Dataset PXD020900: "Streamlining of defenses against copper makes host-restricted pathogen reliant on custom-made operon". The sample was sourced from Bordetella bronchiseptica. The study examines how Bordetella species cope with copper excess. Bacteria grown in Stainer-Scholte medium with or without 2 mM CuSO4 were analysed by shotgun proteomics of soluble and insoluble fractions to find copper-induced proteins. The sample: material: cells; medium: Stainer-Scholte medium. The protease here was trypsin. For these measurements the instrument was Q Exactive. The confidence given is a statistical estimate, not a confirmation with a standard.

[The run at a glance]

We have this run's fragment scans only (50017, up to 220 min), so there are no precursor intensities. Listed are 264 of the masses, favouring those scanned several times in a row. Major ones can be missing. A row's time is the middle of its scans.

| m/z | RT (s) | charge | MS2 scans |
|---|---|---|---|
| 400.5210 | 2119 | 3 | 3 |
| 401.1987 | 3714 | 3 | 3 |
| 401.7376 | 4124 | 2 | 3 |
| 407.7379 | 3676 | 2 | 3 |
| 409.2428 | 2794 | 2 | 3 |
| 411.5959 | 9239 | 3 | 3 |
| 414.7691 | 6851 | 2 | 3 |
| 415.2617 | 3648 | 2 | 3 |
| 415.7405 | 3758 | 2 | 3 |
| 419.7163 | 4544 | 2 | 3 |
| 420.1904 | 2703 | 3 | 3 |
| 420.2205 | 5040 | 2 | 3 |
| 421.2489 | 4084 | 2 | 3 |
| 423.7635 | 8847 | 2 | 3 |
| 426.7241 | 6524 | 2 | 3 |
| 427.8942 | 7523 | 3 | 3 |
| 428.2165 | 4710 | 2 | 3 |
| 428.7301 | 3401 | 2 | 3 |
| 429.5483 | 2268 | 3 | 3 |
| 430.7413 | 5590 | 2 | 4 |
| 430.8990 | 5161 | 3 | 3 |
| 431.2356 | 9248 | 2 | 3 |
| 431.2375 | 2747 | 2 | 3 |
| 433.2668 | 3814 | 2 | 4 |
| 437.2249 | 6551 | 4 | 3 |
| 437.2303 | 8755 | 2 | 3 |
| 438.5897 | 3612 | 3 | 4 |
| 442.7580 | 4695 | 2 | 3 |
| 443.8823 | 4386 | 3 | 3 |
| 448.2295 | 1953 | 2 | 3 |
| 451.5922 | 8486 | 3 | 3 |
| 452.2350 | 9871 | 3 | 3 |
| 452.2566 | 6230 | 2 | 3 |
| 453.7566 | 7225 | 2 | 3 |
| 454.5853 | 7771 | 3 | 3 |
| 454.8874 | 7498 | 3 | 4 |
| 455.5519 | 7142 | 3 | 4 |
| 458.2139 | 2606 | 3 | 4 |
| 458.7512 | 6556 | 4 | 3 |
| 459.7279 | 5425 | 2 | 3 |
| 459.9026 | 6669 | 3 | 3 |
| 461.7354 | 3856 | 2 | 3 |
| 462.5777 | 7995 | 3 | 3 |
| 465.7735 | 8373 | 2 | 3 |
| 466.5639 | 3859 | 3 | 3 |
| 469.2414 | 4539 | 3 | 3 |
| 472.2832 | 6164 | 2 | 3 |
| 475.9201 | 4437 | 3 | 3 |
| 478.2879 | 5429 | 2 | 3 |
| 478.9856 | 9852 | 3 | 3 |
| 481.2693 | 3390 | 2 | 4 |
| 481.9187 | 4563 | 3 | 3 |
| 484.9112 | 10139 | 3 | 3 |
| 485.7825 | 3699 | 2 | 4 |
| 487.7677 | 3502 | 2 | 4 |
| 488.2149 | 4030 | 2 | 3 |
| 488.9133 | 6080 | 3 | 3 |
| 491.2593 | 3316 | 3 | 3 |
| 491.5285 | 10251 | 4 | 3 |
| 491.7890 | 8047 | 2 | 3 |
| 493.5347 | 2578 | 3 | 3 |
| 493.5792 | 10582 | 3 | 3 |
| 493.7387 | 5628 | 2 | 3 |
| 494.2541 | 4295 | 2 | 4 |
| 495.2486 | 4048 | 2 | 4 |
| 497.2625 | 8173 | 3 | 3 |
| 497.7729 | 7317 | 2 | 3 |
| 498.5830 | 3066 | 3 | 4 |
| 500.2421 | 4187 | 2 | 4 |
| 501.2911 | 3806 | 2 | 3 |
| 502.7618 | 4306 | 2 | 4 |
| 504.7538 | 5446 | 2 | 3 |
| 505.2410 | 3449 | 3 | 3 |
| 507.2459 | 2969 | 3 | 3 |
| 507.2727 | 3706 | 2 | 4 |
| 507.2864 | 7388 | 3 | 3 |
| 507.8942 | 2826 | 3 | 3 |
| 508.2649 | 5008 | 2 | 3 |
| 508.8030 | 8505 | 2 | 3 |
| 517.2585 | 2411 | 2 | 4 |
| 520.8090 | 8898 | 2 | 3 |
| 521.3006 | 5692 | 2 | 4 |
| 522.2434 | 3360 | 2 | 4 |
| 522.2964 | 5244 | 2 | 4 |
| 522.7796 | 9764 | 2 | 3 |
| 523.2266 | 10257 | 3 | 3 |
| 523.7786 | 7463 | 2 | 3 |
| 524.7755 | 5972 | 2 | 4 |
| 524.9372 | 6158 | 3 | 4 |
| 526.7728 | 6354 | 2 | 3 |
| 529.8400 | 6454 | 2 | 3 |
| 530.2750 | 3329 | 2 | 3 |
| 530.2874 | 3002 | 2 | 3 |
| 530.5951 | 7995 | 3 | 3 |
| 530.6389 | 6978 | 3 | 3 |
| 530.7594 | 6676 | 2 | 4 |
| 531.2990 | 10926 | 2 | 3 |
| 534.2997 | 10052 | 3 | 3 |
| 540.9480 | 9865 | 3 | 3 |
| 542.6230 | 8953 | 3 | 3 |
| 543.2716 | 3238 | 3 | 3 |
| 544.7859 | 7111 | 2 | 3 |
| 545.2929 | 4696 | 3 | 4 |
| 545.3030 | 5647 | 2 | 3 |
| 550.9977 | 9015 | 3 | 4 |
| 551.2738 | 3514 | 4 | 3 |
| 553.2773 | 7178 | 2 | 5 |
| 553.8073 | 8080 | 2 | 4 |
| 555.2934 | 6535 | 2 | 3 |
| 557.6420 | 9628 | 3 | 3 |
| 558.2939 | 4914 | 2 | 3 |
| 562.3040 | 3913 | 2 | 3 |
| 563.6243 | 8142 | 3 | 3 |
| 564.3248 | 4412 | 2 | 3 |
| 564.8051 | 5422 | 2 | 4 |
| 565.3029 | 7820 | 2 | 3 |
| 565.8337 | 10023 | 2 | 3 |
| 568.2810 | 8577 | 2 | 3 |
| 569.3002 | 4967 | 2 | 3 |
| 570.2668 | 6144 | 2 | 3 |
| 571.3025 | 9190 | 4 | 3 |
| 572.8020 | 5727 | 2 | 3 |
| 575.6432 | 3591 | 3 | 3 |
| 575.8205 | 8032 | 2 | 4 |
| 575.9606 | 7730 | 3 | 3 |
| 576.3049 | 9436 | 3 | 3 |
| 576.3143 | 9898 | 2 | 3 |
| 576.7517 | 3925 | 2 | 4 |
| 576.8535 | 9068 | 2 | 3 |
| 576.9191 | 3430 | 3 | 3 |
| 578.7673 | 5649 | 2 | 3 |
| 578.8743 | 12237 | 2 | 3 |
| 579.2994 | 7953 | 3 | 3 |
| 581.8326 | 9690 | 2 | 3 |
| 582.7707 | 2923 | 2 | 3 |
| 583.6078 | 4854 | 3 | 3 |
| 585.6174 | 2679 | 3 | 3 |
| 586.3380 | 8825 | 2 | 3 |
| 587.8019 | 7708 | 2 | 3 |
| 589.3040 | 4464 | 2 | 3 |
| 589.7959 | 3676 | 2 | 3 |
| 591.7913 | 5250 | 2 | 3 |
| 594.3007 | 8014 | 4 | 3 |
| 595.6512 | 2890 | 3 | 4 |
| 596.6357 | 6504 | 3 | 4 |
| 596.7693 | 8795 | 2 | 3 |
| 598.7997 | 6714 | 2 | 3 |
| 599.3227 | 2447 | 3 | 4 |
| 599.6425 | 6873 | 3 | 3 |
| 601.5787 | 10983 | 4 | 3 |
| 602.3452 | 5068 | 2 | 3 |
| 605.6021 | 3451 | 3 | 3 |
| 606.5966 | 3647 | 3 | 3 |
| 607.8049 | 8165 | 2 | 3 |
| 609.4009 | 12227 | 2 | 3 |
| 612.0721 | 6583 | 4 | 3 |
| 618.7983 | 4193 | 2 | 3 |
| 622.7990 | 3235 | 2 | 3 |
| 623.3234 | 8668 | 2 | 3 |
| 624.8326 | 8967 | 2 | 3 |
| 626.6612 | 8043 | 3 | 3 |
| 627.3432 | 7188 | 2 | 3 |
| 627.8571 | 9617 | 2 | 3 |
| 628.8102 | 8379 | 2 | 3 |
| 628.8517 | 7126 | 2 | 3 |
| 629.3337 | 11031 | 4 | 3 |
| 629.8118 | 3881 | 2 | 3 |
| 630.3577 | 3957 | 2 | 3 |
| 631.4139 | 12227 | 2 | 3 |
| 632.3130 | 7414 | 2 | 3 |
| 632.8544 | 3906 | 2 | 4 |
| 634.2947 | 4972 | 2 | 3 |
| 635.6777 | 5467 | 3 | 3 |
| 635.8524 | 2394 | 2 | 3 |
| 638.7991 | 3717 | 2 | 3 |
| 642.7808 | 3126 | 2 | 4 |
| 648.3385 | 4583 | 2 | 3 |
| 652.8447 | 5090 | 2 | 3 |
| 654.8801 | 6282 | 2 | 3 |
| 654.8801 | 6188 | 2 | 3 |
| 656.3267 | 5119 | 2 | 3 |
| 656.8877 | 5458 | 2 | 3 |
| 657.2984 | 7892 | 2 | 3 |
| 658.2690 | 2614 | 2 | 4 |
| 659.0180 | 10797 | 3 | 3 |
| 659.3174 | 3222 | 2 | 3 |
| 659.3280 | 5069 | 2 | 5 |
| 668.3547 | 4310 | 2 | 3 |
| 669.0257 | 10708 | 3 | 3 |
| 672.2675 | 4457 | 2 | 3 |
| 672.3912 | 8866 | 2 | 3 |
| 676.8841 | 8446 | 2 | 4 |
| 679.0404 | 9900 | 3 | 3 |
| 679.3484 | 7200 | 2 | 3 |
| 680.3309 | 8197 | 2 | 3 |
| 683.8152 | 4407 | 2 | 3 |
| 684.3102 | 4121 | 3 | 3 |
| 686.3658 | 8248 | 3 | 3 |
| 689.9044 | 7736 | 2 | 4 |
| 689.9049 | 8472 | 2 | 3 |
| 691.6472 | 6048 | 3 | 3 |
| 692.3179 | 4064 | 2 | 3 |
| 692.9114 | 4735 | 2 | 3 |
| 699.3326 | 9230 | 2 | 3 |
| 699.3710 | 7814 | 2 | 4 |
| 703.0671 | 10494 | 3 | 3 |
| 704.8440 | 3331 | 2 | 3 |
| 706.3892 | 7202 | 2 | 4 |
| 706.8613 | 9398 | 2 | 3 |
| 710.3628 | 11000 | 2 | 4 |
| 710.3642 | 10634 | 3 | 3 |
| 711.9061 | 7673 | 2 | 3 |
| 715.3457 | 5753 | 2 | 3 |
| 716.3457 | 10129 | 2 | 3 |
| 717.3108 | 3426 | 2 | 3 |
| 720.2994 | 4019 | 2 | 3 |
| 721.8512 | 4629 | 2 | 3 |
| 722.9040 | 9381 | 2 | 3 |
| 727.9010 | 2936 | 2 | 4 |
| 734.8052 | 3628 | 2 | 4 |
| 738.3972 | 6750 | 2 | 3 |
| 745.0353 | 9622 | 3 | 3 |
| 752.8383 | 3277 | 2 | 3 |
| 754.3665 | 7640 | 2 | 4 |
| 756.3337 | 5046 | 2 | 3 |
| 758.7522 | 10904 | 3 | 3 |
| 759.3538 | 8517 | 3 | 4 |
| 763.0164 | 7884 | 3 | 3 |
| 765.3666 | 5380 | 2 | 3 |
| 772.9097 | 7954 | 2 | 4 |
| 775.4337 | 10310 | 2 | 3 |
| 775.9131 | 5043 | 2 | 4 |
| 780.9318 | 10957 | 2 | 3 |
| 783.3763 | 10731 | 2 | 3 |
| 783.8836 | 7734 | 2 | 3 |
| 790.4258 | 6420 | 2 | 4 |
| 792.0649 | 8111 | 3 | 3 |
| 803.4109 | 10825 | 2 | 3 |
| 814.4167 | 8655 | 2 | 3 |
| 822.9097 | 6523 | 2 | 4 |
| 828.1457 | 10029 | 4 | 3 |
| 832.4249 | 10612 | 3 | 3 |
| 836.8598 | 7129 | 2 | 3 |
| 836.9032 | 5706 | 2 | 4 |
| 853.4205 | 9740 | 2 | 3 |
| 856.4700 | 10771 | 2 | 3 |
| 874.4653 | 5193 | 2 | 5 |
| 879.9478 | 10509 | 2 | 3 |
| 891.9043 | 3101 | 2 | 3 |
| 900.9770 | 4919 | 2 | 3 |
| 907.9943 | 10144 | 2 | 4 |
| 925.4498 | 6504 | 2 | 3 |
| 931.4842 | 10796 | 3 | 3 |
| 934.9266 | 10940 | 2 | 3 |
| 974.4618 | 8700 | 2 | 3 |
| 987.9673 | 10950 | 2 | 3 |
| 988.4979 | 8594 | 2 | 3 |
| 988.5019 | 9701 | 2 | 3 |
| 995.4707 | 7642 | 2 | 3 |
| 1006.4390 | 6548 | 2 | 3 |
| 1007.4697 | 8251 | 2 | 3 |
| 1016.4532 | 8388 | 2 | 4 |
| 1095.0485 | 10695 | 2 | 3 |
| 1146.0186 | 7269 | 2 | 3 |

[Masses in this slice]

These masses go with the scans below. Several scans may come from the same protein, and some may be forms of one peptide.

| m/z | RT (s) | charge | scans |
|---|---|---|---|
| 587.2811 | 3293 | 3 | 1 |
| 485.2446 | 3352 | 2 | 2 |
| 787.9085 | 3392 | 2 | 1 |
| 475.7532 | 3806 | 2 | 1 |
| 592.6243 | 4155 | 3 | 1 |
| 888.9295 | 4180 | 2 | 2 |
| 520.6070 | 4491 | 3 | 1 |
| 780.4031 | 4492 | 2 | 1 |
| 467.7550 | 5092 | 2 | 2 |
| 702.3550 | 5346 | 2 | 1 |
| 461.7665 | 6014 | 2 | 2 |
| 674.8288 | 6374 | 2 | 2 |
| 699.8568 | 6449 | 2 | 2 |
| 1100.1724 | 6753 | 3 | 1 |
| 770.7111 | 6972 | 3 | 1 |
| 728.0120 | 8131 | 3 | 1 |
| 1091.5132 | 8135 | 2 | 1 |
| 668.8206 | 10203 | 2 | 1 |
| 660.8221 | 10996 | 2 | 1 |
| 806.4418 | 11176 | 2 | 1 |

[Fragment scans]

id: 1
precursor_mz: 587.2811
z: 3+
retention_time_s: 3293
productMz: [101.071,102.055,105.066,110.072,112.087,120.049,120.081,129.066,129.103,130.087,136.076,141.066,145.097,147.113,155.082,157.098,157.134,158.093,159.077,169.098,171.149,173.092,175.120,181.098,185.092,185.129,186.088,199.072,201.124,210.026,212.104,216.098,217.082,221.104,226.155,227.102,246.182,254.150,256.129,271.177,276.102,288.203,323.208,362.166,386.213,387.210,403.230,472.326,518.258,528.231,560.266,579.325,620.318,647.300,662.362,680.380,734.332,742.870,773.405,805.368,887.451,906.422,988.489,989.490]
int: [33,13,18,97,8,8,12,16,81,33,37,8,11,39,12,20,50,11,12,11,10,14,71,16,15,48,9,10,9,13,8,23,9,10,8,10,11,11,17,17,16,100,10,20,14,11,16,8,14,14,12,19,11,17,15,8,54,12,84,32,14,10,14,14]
Peak labels: 101.071 [a2], 102.055 [imm(E)], 112.087 [imm(R-NH3)], 129.066 [b2], 158.093 [y1-NH3], 175.120 [y1], 186.088 [internal GGA], 212.104 [b3-CH4SO], 271.177 [y2-NH3], 276.102 [b3], 288.203 [y2], 323.208 [internal PPK], 403.230 [y3], 518.258 [y4], 647.300 [y5], 734.332 [y6], 742.870 [y15^2], 805.368 [y7], 906.422 [y8]
Leading candidate: GAM[Oxidation]PPKGGAATASEDDIR (confidence 99%)
Protein: Cytochrome C (L490_4407, A0ABR4RQ48)

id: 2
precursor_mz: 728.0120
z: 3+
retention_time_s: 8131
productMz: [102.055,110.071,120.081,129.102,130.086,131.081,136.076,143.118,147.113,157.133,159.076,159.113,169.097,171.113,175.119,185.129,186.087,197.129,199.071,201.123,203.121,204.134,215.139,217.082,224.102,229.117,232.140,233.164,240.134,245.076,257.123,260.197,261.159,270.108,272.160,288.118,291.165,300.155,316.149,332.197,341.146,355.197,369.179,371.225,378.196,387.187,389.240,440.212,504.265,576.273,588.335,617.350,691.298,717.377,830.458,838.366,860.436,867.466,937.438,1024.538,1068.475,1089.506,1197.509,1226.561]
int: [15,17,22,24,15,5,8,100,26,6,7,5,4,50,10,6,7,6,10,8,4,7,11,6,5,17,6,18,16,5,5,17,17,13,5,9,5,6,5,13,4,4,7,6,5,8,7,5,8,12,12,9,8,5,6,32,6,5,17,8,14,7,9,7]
Peak labels: 102.055 [imm(E)], 110.071 [imm(H)], 129.102 [y1-H2O], 130.086 [y1-NH3], 131.081 [internal SA-CO], 143.118 [a2], 147.113 [y1], 157.133 [internal AI-CO], 159.076 [internal SA], 171.113 [b2], 185.129 [internal AI], 186.087 [internal AN], 199.071 [internal ES-H2O], 201.123 [internal VE-CO], 217.082 [internal ES], 229.117 [internal VE], 245.076 [internal DE], 257.123 [internal ANA], 260.197 [y2], 270.108 [internal ESA-H2O], 272.160 [a3], 288.118 [internal ESA], 300.155 [b3], 316.149 [internal VES], 369.179 [b4-H2O], 371.225 [y3-H2O], 387.187 [b4], 389.240 [y3], 440.212 [b5-H2O], 504.265 [y4], 617.350 [y5], 860.436 [y8], 1089.506 [y10], 1226.561 [y11]
Leading candidate: AVESAIANAEHNDGADIDELK (confidence 99%)
Protein: Large ribosomal subunit protein uL22 (rplV, Q7WRC0)

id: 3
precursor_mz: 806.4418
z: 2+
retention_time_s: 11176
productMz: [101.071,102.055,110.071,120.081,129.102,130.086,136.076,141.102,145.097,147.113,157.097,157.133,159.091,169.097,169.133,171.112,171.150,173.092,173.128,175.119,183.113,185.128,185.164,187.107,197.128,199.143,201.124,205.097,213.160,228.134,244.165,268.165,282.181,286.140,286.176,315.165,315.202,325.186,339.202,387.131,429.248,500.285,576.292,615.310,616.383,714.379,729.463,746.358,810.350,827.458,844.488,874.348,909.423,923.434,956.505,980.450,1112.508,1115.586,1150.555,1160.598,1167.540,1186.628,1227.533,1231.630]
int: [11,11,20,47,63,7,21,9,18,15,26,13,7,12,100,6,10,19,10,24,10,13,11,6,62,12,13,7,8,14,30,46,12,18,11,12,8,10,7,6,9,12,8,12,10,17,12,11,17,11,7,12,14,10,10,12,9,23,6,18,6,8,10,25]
Peak labels: 102.055 [imm(E)], 120.081 [imm(F)], 129.102 [y1-H2O], 130.086 [y1-NH3], 147.113 [y1], 157.133 [a2], 185.128 [b2], 228.134 [internal VAG], 244.165 [y2], 268.165 [internal APV], 282.181 [b3], 286.140 [internal VDA], 315.202 [y3], 325.186 [internal PVAG], 339.202 [internal APVA], 429.248 [y4], 500.285 [y5], 615.310 [y6], 714.379 [y7], 827.458 [y8], 956.505 [y9], 1160.598 [y11], 1231.630 [y12]
Leading candidate: IAPVAGFELVDANAPK (confidence 99%)
Protein: Cytochrome C (L490_4407, A0ABR4RQ48)

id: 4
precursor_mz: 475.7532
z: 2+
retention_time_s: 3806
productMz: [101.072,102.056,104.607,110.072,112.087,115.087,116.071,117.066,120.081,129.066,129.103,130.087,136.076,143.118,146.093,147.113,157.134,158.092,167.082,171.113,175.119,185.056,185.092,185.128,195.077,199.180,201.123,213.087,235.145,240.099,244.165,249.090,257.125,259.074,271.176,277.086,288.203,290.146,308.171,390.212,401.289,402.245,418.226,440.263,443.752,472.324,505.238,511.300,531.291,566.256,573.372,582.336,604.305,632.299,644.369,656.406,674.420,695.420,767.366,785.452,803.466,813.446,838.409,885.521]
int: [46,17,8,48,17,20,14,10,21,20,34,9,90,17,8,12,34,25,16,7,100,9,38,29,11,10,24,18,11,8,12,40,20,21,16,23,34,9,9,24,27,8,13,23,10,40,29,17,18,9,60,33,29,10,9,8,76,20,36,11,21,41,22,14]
Peak labels: 102.056 [imm(E)], 112.087 [imm(R-NH3)], 158.092 [y1-NH3], 175.119 [y1], 213.087 [b2-CH4SO], 249.090 [a2], 259.074 [b2-H2O], 271.176 [y2-NH3], 277.086 [b2], 288.203 [y2], 401.289 [y3], 443.752 [prec-CH4SO^2], 472.324 [y4], 573.372 [y5], 656.406 [y6-H2O], 674.420 [y6], 785.452 [y7-H2O], 803.466 [y7]
Leading candidate: M[Oxidation]ETTAIIR (confidence 99%)
Protein: Large ribosomal subunit protein uL22 (rplV, Q7WRC0)
Probable second peptide in the scan: GSSSSHGALLEQVR, charge 3, m/z 476.58; its peaks: 402.245 [y3], 531.291 [y4], 644.369 [y5], 885.521 [y8]

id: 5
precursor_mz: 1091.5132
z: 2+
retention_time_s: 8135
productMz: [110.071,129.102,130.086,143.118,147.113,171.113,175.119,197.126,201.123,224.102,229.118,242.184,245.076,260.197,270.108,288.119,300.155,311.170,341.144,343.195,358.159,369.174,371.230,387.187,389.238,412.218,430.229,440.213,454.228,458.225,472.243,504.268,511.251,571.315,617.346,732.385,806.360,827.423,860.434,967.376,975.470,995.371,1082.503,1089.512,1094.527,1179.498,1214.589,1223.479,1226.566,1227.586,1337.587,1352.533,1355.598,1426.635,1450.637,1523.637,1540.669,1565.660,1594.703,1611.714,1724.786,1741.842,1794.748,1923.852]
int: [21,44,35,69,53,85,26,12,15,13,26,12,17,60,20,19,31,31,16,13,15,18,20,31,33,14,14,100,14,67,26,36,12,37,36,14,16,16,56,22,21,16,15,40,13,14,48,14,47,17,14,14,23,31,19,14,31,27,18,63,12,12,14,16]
The same neutral mass as scan 2, in a different charge state and at about the same time. Recurring here: scan 2's y1, y2, y3, y4, y5, y8, y10 and y11.
Peak labels: 110.071 [imm(H)], 129.102 [y1-H2O], 130.086 [y1-NH3], 143.118 [a2], 147.113 [y1], 171.113 [b2], 201.123 [internal VE-CO], 229.118 [internal VE], 242.184 [y2-H2O], 245.076 [internal DE], 260.197 [y2], 270.108 [internal ESA-H2O], 288.119 [internal ESA], 300.155 [b3], 343.195 [internal SAIA], 358.159 [internal IDE], 369.174 [b4-H2O], 371.230 [y3-H2O], 387.187 [b4], 389.238 [y3], 430.229 [a5], 440.213 [b5-H2O], 458.225 [b5], 504.268 [y4], 571.315 [b6], 617.346 [y5], 732.385 [y6], 806.360 [y15^2], 827.423 [b9], 860.434 [y8], 975.470 [y9], 1082.503 [prec-H2O^2], 1089.512 [y10], 1226.566 [y11], 1337.587 [y12-H2O], 1355.598 [y12], 1426.635 [y13], 1450.637 [b15], 1523.637 [y14-NH3], 1540.669 [y14], 1565.660 [b16], 1594.703 [y15-NH3], 1611.714 [y15], 1724.786 [y16]
Leading candidate: AVESAIANAEHNDGADIDELK (confidence 99%)
Protein: Large ribosomal subunit protein uL22 (rplV, Q7WRC0)

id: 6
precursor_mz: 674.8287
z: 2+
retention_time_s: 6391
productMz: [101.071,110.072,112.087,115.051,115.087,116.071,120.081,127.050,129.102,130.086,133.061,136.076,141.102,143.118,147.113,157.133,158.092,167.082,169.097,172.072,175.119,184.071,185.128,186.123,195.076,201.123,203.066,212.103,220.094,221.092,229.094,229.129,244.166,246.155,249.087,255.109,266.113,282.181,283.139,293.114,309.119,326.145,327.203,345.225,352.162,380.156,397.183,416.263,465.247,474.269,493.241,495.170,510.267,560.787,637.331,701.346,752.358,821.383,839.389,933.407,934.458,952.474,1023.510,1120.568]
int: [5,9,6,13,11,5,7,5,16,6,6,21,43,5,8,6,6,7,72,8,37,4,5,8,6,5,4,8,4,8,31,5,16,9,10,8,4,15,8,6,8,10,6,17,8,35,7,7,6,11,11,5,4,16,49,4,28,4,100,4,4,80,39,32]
Peak labels: 112.087 [imm(R-NH3)], 115.051 [b2], 136.076 [imm(Y)], 141.102 [internal PA-CO], 157.133 [internal AL-CO], 158.092 [y1-NH3], 169.097 [internal PA], 172.072 [internal GN], 175.119 [y1], 185.128 [internal AL], 201.123 [internal LS], 203.066 [internal SD], 212.103 [internal NP], 229.094 [b3], 229.129 [y2-NH3], 246.155 [y2], 282.181 [internal PAL], 283.139 [internal NPA], 293.114 [internal YE], 309.119 [b4-NH3], 326.145 [b4], 345.225 [y3], 380.156 [b5-NH3], 397.183 [b5], 474.269 [y4], 493.241 [b6-NH3], 495.170 [internal SDYE], 510.267 [b6], 560.787 [y10^2], 637.331 [y5], 752.358 [y6], 821.383 [y7-H2O], 839.389 [y7], 934.458 [y8-H2O], 952.474 [y8], 1023.510 [y9], 1120.568 [y10]
Leading candidate: GGNPALSDYEVAR (confidence 99%)
Protein: Cytochrome C (L490_4407, A0ABR4RQ48)

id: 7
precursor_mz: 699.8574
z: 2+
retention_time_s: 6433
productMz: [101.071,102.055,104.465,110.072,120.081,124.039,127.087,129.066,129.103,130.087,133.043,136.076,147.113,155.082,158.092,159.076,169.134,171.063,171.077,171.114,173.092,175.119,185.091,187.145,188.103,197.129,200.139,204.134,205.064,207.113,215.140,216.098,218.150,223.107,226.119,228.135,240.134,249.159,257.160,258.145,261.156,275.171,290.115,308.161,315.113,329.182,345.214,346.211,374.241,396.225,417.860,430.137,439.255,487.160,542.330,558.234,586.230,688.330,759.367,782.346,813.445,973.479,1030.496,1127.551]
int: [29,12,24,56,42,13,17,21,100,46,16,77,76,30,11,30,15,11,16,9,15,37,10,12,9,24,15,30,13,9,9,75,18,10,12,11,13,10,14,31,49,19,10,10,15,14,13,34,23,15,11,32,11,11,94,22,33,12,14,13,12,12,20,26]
Peak labels: none
Leading candidate: no confident match

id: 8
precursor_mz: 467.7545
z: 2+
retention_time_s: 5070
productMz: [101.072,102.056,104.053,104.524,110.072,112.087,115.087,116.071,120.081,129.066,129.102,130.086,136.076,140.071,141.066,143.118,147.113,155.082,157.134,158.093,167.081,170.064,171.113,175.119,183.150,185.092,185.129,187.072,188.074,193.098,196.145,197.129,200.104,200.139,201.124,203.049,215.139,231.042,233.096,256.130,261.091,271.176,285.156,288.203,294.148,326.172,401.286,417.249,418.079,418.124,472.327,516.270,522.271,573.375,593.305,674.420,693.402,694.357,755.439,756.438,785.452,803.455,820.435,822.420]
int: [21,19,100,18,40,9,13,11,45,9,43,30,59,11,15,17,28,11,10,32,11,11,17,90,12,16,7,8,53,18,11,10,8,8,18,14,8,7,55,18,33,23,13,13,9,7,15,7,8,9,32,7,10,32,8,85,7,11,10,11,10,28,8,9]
Against scan 4, this peptide measures about 16.00 Da lighter. Recurring here: scan 4's y1, y2, y3, y4, y5, y6 and y7. Moved by the same mass: scan 4's b2 to 261.091.
Peak labels: 102.056 [imm(E)], 104.053 [imm(M)], 112.087 [imm(R-NH3)], 157.134 [internal AI-CO], 158.093 [y1-NH3], 175.119 [y1], 185.129 [internal AI], 233.096 [a2], 261.091 [b2], 271.176 [y2-NH3], 288.203 [y2], 401.286 [y3], 472.327 [y4], 573.375 [y5], 674.420 [y6], 785.452 [y7-H2O], 803.455 [y7]
Leading candidate: METTAIIR (confidence 99%)
Protein: Large ribosomal subunit protein uL22 (rplV, Q7WRC0)

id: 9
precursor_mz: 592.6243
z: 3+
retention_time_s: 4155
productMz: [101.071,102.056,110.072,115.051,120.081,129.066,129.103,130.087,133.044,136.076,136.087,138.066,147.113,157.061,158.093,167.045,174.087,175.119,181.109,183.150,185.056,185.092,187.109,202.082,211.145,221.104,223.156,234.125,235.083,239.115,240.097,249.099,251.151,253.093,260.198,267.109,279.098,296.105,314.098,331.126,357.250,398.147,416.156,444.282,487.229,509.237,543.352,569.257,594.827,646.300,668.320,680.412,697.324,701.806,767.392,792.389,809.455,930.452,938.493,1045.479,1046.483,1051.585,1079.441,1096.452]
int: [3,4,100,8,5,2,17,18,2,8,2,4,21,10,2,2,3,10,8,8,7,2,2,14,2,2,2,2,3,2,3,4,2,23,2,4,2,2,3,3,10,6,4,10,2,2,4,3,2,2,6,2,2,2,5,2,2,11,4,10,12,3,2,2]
Peak labels: 101.071 [imm(Q)], 102.056 [imm(E)], 110.072 [imm(H)], 129.103 [y1-H2O], 130.087 [y1-NH3], 147.113 [y1], 174.087 [a2], 183.150 [internal PI-CO], 185.056 [b2-NH3], 185.092 [internal SP], 187.109 [internal VS], 202.082 [b2], 211.145 [internal PI], 223.156 [internal HI-CO], 239.115 [internal EH-CO], 249.099 [internal EH-H2O], 251.151 [internal HI], 260.198 [y2], 267.109 [internal EH], 314.098 [b3-NH3], 331.126 [b3], 357.250 [y3], 444.282 [y4], 509.237 [internal EHIE], 543.352 [y5], 594.827 [y10^2], 680.412 [y6], 701.806 [b12-NH3^2], 809.455 [y7], 938.493 [y8], 1051.585 [y9], 1096.452 [b9]
Leading candidate: SNEQEHIEEHVSPIK (confidence 99%)
Protein: Cytochrome C (L490_4407, A0ABR4RQ48)
Probable second peptide in the scan: HDYVVC[Carbamidomethyl]YAR, charge 2, m/z 591.77; its peaks: 175.119 [y1], 253.093 [b2], 416.156 [b3], 668.320 [y5], 767.392 [y6], 930.452 [y7], 1045.479 [y8]

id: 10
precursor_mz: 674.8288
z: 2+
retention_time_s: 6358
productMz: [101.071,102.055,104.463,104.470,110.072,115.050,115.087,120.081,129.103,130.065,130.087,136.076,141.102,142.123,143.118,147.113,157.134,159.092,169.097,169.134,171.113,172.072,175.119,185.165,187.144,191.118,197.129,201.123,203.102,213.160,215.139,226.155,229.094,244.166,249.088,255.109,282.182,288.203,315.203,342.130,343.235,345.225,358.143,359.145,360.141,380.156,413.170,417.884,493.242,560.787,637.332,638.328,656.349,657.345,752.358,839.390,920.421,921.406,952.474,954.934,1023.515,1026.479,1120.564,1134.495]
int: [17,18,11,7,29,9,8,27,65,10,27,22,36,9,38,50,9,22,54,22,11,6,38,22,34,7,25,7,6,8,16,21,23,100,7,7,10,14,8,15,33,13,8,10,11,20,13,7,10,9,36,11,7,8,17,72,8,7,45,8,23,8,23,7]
Same precursor as scan 6. Recurring here: scan 6's y3, y5, y6, y7, y8, y9, y10 and y10^2.
Peak labels: 102.055 [imm(E)], 115.050 [b2], 136.076 [imm(Y)], 175.119 [y1], 229.094 [b3], 282.182 [internal PAL], 345.225 [y3], 380.156 [b5-NH3], 493.242 [b6-NH3], 560.787 [y10^2], 637.332 [y5], 752.358 [y6], 839.390 [y7], 952.474 [y8], 1023.515 [y9], 1120.564 [y10]
Leading candidate: GGNPALSDYEVAR (confidence 99%)
Protein: Cytochrome C (L490_4407, A0ABR4RQ48)

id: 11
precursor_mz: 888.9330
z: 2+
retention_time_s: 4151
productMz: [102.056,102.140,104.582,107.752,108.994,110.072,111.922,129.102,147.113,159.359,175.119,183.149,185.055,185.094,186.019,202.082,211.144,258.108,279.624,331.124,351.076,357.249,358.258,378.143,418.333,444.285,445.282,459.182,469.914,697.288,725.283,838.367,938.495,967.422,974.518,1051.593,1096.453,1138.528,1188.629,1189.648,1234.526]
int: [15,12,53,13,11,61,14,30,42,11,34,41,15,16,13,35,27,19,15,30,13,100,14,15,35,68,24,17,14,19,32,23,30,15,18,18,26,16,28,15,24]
Peak labels: 102.056 [imm(E)], 110.072 [imm(H)], 129.102 [y1-H2O], 147.113 [y1], 183.149 [internal PI-CO], 185.055 [b2-NH3], 185.094 [internal SP], 202.082 [b2], 211.144 [internal PI], 258.108 [internal EQ], 331.124 [b3], 357.249 [y3], 444.285 [y4], 459.182 [b4], 697.288 [a6], 725.283 [b6], 838.367 [b7], 938.495 [y8], 967.422 [b8], 1096.453 [b9], 1188.629 [y10]
Leading candidate: SNEQEHIEEHVSPIK selected as M+1 (confidence 99%)
Protein: Cytochrome C (L490_4407, A0ABR4RQ48)

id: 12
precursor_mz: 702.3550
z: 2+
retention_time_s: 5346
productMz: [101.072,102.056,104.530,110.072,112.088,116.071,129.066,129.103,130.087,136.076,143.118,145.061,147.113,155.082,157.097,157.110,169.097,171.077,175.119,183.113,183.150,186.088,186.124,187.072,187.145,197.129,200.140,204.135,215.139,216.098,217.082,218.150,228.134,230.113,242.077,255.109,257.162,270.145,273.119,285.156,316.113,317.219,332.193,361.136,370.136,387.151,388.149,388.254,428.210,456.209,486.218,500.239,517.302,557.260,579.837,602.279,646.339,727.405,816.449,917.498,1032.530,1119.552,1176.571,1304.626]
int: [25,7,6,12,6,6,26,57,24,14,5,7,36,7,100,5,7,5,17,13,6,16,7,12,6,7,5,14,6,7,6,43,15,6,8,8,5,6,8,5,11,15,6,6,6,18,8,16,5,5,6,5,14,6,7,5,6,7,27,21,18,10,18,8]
Peak labels: 101.072 [internal GA-CO], 102.056 [imm(E)], 129.066 [internal GA], 129.103 [a2], 130.087 [y1-NH3], 145.061 [internal GS], 147.113 [y1], 157.097 [b2], 186.088 [internal GAG], 187.072 [internal GE], 187.145 [internal TL-CO], 197.129 [internal TL-H2O], 200.140 [a3], 215.139 [internal TL], 216.098 [internal AGS], 217.082 [internal DT], 218.150 [y2], 228.134 [b3], 257.162 [a4], 273.119 [internal GAGS], 285.156 [b4], 316.113 [internal GEE], 317.219 [y3], 361.136 [internal GSDT], 387.151 [internal GEEA], 388.254 [y4], 517.302 [y5], 646.339 [y6], 816.449 [y8], 917.498 [y9], 1032.530 [y10], 1119.552 [y11], 1176.571 [y12], 1304.626 [y14]
Leading candidate: VGAGSDTLGEEAVAK (confidence 99%)
Protein: Cytochrome C (L490_4407, A0ABR4RQ48)

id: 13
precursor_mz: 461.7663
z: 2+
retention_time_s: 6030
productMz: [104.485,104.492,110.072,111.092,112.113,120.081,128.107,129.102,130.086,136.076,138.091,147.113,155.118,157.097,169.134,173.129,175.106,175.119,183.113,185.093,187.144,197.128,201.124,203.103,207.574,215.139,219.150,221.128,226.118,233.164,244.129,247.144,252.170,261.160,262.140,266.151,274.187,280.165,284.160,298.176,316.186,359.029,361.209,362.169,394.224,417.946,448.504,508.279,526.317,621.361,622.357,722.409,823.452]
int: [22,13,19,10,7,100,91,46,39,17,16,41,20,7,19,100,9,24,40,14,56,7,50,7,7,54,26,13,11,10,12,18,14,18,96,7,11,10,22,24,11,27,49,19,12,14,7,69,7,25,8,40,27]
Peak labels: 120.081 [imm(F)], 129.102 [y1-H2O], 130.086 [y1-NH3], 147.113 [y1], 173.129 [a2], 175.106 [internal TT-CO], 183.113 [b2-H2O], 185.093 [internal TT-H2O], 187.144 [internal TI-CO], 197.128 [internal TI-H2O], 201.124 [b2], 203.103 [internal TT], 215.139 [internal TI], 219.150 [internal FV-CO], 233.164 [internal IF-CO], 244.129 [y2-H2O], 247.144 [internal FV], 261.160 [internal IF], 262.140 [y2], 284.160 [b3-H2O], 298.176 [internal TTI-H2O], 316.186 [internal TTI], 361.209 [y3], 362.169 [internal FVD], 508.279 [y4], 621.361 [y5], 722.409 [y6], 823.452 [y7]
Leading candidate: VTTIFVDK (confidence 99%)
Protein: Large ribosomal subunit protein uL22 (rplV, Q7WRC0)

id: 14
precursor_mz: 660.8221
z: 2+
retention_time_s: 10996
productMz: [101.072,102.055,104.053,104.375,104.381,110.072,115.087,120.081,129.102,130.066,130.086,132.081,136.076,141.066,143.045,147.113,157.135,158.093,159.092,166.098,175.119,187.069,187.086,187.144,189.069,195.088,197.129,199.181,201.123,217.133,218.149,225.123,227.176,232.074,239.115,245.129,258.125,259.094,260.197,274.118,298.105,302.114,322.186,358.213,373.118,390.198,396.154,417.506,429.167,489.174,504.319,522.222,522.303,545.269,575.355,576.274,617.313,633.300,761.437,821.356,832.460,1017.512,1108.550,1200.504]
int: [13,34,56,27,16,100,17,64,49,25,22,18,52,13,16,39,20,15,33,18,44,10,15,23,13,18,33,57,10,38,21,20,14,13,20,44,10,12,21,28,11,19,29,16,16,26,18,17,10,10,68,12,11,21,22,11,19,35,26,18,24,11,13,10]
Peak labels: 104.053 [imm(M)], 120.081 [imm(F)], 129.102 [y1-H2O], 130.086 [y1-NH3], 147.113 [y1], 159.092 [imm(W)], 189.069 [b2], 260.197 [y2], 358.213 [internal PFI], 489.174 [b5], 504.319 [y4], 575.355 [y5], 761.437 [y6]
Leading candidate: MGDNAAWAPFIK (confidence 99%)
Protein: Cytochrome C (L490_4407, A0ABR4RQ48)

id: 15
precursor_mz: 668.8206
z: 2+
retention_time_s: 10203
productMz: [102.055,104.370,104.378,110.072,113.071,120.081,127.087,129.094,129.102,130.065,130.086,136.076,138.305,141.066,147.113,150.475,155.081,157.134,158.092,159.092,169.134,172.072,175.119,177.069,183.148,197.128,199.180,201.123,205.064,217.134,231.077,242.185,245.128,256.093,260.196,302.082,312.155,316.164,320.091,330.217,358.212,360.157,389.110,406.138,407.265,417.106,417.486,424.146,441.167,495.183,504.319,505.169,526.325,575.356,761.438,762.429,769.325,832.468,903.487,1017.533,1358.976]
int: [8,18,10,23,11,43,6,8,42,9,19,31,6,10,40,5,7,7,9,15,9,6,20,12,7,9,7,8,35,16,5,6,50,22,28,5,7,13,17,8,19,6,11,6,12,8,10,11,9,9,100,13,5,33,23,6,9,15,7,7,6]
Compared with scan 14, the neutral mass is about 16.00 Da heavier. The peaks in common include scan 14's y1, y2, y4, y5 and y6. Shifted by that mass: that scan's b2 to 205.064, b5 to 505.169.
Peak labels: 120.081 [imm(F)], 129.102 [y1-H2O], 130.086 [y1-NH3], 141.066 [b2-CH4SO], 147.113 [y1], 159.092 [imm(W)], 177.069 [a2], 205.064 [b2], 217.134 [internal PF-CO], 242.185 [y2-H2O], 245.128 [internal PF], 256.093 [b3-CH4SO], 260.196 [y2], 302.082 [b3-H2O], 316.164 [internal APF], 320.091 [b3], 358.212 [internal PFI], 407.265 [y3], 417.106 [b4-NH3], 504.319 [y4], 505.169 [b5], 575.356 [y5], 761.438 [y6], 769.325 [b8-CH4SO], 832.468 [y7], 1017.533 [y9]
Leading candidate: M[Oxidation]GDNAAWAPFIK (confidence 99%)
Protein: Cytochrome C (L490_4407, A0ABR4RQ48)

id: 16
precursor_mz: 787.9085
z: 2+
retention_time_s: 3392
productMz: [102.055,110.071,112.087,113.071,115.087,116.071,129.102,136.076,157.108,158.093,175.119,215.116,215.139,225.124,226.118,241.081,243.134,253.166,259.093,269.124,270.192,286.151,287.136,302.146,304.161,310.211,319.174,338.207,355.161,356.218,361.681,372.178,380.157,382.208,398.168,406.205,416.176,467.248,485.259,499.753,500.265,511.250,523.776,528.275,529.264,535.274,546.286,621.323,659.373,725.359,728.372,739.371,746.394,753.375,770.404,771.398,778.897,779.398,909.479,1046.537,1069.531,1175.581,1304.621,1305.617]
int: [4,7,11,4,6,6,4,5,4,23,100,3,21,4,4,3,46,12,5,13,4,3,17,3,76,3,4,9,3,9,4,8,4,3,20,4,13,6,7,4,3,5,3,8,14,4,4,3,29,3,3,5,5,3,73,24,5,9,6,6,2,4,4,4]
Peak labels: 102.055 [imm(E)], 110.071 [imm(H)], 112.087 [imm(R-NH3)], 136.076 [imm(Y)], 157.108 [y1-H2O], 158.093 [y1-NH3], 175.119 [y1], 215.116 [y2-NH3], 253.166 [b2-NH3], 270.192 [b2], 302.146 [y3-NH3], 319.174 [y3], 361.681 [y7-NH3^2], 382.208 [b3-NH3], 406.205 [y4], 499.753 [b8^2], 511.250 [b4-NH3], 523.776 [y10^2], 528.275 [b4], 535.274 [b9^2], 739.371 [y7], 778.897 [prec-NH3^2], 779.398 [prec-NH3^2 isotope], 909.479 [y9], 1046.537 [y10], 1069.531 [b9], 1175.581 [y11], 1304.621 [y12], 1305.617 [y12 isotope]
Leading candidate: LREEHGIYAVSSGR selected as M+1 (confidence 90%)
Protein: Aminotransferase (L490_2057, A0ABR4R9V7)

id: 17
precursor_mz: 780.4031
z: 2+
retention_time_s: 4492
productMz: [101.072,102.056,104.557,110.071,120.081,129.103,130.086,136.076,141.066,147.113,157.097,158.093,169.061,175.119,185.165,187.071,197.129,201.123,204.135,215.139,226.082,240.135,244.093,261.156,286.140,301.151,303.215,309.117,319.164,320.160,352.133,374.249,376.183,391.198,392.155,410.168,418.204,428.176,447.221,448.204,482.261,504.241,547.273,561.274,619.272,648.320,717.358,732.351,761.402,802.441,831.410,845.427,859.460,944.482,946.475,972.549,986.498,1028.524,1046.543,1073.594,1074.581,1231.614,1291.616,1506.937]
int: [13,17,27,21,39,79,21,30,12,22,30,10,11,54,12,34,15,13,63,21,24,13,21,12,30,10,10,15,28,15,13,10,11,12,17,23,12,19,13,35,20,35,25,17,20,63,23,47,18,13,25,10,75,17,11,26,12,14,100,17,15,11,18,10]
Relative to scan 12, this peptide measures about 156.10 Da heavier. Recurring here: scan 12's b2. Moved by the same mass: that scan's y1 to 303.215 (y2 here), y2 to 374.249 (y3 here), y6 to 802.441 (y7 here), y8 to 972.549 (y9 here), y9 to 1073.594 (y10 here).
Peak labels: 102.056 [imm(E)], 129.103 [a2], 157.097 [b2], 158.093 [y1-NH3], 175.119 [y1], 303.215 [y2], 374.249 [y3], 802.441 [y7], 859.460 [y8], 972.549 [y9], 1073.594 [y10]
Leading candidate: VGAGSDTLGEEAVAKR (confidence 99%)
Protein: Cytochrome C (L490_4407, A0ABR4RQ48)

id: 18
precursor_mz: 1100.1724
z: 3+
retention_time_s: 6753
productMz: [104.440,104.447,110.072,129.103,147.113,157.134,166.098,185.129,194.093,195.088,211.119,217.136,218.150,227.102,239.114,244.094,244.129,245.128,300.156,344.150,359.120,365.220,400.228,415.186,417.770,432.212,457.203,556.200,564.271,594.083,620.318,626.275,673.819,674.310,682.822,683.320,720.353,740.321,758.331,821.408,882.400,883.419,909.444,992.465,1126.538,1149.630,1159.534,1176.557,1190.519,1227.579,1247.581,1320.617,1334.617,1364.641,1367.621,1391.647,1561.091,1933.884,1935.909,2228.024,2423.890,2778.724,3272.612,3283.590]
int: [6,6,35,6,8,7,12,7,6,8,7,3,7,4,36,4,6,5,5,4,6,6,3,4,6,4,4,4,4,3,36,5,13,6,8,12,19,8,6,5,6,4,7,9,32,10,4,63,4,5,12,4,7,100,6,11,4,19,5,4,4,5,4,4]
Peak labels: none
Leading candidate: unidentified

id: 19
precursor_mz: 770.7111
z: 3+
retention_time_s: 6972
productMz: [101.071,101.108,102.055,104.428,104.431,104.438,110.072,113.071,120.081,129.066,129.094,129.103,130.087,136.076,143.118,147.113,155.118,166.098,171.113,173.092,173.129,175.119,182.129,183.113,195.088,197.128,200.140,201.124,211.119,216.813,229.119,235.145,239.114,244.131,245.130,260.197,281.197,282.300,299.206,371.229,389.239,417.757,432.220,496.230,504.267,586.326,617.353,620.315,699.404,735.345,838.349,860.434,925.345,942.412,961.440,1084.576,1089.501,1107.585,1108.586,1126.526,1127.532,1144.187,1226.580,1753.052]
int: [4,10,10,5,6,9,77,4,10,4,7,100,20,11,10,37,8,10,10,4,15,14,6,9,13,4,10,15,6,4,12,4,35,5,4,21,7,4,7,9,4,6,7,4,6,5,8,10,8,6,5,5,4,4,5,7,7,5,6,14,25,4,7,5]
Relative to scan 2, the neutral mass is about 128.10 Da heavier. The peaks in common include that scan's y1, y2, y3, y4, y5, y8, y10 and y11. Moved by the same mass: scan 2's b2 to 299.206 (b3 here).
Peak labels: 101.108 [a1], 102.055 [imm(E)], 110.072 [imm(H)], 129.103 [y1-H2O], 130.087 [y1-NH3], 147.113 [y1], 182.129 [b2-H2O], 183.113 [b2-NH3], 200.140 [b2], 260.197 [y2], 281.197 [b3-H2O], 299.206 [b3], 371.229 [y3-H2O], 389.239 [y3], 504.267 [y4], 586.326 [b6], 617.353 [y5], 699.404 [b7], 860.434 [y8], 961.440 [b19^2], 1084.576 [b11], 1089.501 [y10], 1226.580 [y11]
Leading candidate: KAVESAIANAEHNDGADIDELK (confidence 99%)
Protein: Large ribosomal subunit protein uL22 (rplV, Q7WRC0)

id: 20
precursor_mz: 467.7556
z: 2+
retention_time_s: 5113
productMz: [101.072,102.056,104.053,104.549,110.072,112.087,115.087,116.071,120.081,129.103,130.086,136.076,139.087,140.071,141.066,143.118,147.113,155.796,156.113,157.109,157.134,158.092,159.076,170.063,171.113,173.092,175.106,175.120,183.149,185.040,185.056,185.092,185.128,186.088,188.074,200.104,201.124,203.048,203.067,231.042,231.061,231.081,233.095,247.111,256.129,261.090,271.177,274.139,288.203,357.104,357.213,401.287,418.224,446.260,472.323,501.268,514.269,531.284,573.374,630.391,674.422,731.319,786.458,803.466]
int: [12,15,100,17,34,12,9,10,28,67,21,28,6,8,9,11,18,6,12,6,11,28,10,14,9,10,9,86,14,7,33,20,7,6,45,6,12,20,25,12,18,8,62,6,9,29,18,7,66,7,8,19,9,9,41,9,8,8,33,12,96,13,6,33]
The same precursor as scan 8. Shared peaks include that scan's b2, y1, y2, y3, y4, y5, y6 and y7.
Peak labels: 102.056 [imm(E)], 104.053 [imm(M)], 112.087 [imm(R-NH3)], 157.109 [y1-H2O], 157.134 [internal AI-CO], 158.092 [y1-NH3], 173.092 [internal TA], 175.120 [y1], 185.128 [internal AI], 233.095 [a2], 256.129 [internal TTA-H2O], 261.090 [b2], 271.177 [y2-NH3], 274.139 [internal TTA], 288.203 [y2], 401.287 [y3], 472.323 [y4], 573.374 [y5], 674.422 [y6], 803.466 [y7]
Leading candidate: METTAIIR (confidence 99%)
Protein: Large ribosomal subunit protein uL22 (rplV, Q7WRC0)

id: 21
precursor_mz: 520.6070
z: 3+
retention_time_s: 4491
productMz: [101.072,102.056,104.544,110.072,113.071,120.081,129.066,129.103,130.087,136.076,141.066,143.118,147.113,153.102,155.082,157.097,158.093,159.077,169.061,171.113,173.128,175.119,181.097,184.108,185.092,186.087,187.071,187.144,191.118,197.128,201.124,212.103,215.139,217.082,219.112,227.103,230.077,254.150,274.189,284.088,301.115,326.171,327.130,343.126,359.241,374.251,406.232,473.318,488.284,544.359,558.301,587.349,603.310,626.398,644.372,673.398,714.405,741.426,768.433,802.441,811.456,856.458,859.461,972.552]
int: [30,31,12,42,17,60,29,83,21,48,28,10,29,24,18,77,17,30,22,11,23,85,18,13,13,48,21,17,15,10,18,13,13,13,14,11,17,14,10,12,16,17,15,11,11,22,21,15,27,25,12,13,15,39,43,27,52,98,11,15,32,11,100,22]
Same neutral mass as scan 17, in a different charge state and at about the same time. Shared peaks include scan 17's b2, y1, y3, y7, y8 and y9.
Peak labels: 102.056 [imm(E)], 129.103 [a2], 157.097 [b2], 158.093 [y1-NH3], 175.119 [y1], 374.251 [y3], 473.318 [y4], 544.359 [y5], 673.398 [y6], 802.441 [y7], 859.461 [y8], 972.552 [y9]
Leading candidate: VGAGSDTLGEEAVAKR (confidence 99%)
Protein: Cytochrome C (L490_4407, A0ABR4RQ48)
Probable second peptide in the scan: ANDPGVELAR, charge 2, m/z 521.27; its peaks: 186.087 [b2], 301.115 [b3], 359.241 [y3], 488.284 [y4], 587.349 [y5], 644.372 [y6], 741.426 [y7], 856.458 [y8]

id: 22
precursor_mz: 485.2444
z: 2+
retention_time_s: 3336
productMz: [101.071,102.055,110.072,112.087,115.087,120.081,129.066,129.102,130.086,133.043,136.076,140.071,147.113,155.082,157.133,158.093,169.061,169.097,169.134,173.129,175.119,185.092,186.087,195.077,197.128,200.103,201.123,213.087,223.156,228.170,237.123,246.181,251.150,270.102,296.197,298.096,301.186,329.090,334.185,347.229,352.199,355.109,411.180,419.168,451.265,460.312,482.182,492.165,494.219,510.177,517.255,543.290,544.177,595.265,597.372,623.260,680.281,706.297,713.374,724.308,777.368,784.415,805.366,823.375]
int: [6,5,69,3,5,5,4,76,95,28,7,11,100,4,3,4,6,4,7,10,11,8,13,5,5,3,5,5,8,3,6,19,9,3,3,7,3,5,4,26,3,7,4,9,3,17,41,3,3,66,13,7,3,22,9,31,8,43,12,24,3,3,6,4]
Peak labels: 101.071 [imm(Q)], 110.072 [imm(H)], 129.102 [y1-H2O], 130.086 [y1-NH3], 133.043 [imm(C(cam))], 147.113 [y1], 173.129 [internal TV-CO], 185.092 [a2], 195.077 [b2-H2O], 201.123 [internal TV], 213.087 [b2], 223.156 [internal HI-CO], 228.170 [y2-H2O], 246.181 [y2], 251.150 [internal HI], 270.102 [internal C[Carbamidomethyl]H-CO], 298.096 [internal C[Carbamidomethyl]H], 334.185 [internal HIT-H2O], 347.229 [y3], 352.199 [internal HIT], 355.109 [b3-H2O], 411.180 [internal C[Carbamidomethyl]HI], 451.265 [internal HITV], 460.312 [y4], 482.182 [a4], 492.165 [b4-H2O], 510.177 [b4], 595.265 [a5], 597.372 [y5], 623.260 [b5], 706.297 [b6-H2O], 724.308 [b6], 805.366 [b7-H2O], 823.375 [b7]
Leading candidate: [Gln->pyro-Glu]-QTC[Carbamidomethyl]HITVK (confidence 99%)
Protein: Large ribosomal subunit protein uL22 (rplV, Q7WRC0)

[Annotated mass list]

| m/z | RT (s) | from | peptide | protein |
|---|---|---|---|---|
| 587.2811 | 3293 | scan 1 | GAM[Oxidation]PPKGGAATASEDDIR | Cytochrome C (A0ABR4RQ48) |
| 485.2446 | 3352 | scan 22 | [Gln->pyro-Glu]-QTC[Carbamidomethyl]HITVK | rplV |
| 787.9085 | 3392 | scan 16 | LREEHGIYAVSSGR selected as M+1 | Aminotransferase (A0ABR4R9V7) |
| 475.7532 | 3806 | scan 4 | M[Oxidation]ETTAIIR | rplV |
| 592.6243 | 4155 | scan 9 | SNEQEHIEEHVSPIK | Cytochrome C (A0ABR4RQ48) |
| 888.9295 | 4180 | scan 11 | SNEQEHIEEHVSPIK selected as M+1 | Cytochrome C (A0ABR4RQ48) |
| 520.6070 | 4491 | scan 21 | VGAGSDTLGEEAVAKR | Cytochrome C (A0ABR4RQ48) |
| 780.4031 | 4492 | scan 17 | VGAGSDTLGEEAVAKR | Cytochrome C (A0ABR4RQ48) |
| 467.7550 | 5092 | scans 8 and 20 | METTAIIR | rplV |
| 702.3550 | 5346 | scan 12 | VGAGSDTLGEEAVAK | Cytochrome C (A0ABR4RQ48) |
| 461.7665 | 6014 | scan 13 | VTTIFVDK | rplV |
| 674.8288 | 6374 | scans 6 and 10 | GGNPALSDYEVAR | Cytochrome C (A0ABR4RQ48) |
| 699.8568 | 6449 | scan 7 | not assigned | - |
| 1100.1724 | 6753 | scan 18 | not assigned | - |
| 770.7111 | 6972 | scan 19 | KAVESAIANAEHNDGADIDELK | rplV |
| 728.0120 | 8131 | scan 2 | AVESAIANAEHNDGADIDELK | rplV |
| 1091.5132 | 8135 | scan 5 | AVESAIANAEHNDGADIDELK | rplV |
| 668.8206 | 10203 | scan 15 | M[Oxidation]GDNAAWAPFIK | Cytochrome C (A0ABR4RQ48) |
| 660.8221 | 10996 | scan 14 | MGDNAAWAPFIK | Cytochrome C (A0ABR4RQ48) |
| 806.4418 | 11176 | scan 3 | IAPVAGFELVDANAPK | Cytochrome C (A0ABR4RQ48) |

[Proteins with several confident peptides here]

- Scans 1, 3, 6, 9, 10, 11, 12, 14, 15, 17 and 21: 7 peptides of Cytochrome C (L490_4407, A0ABR4RQ48). These scans cover residues 2-16, 49-80, 107-118, 139-151 and 273-290 of its 301 residues.
- Scans 2, 4, 5, 8, 13, 19, 20 and 22: 5 peptides of Large ribosomal subunit protein uL22 (rplV, Q7WRC0). These scans cover residues 1-8, 49-78 and 99-106 of its 109 residues.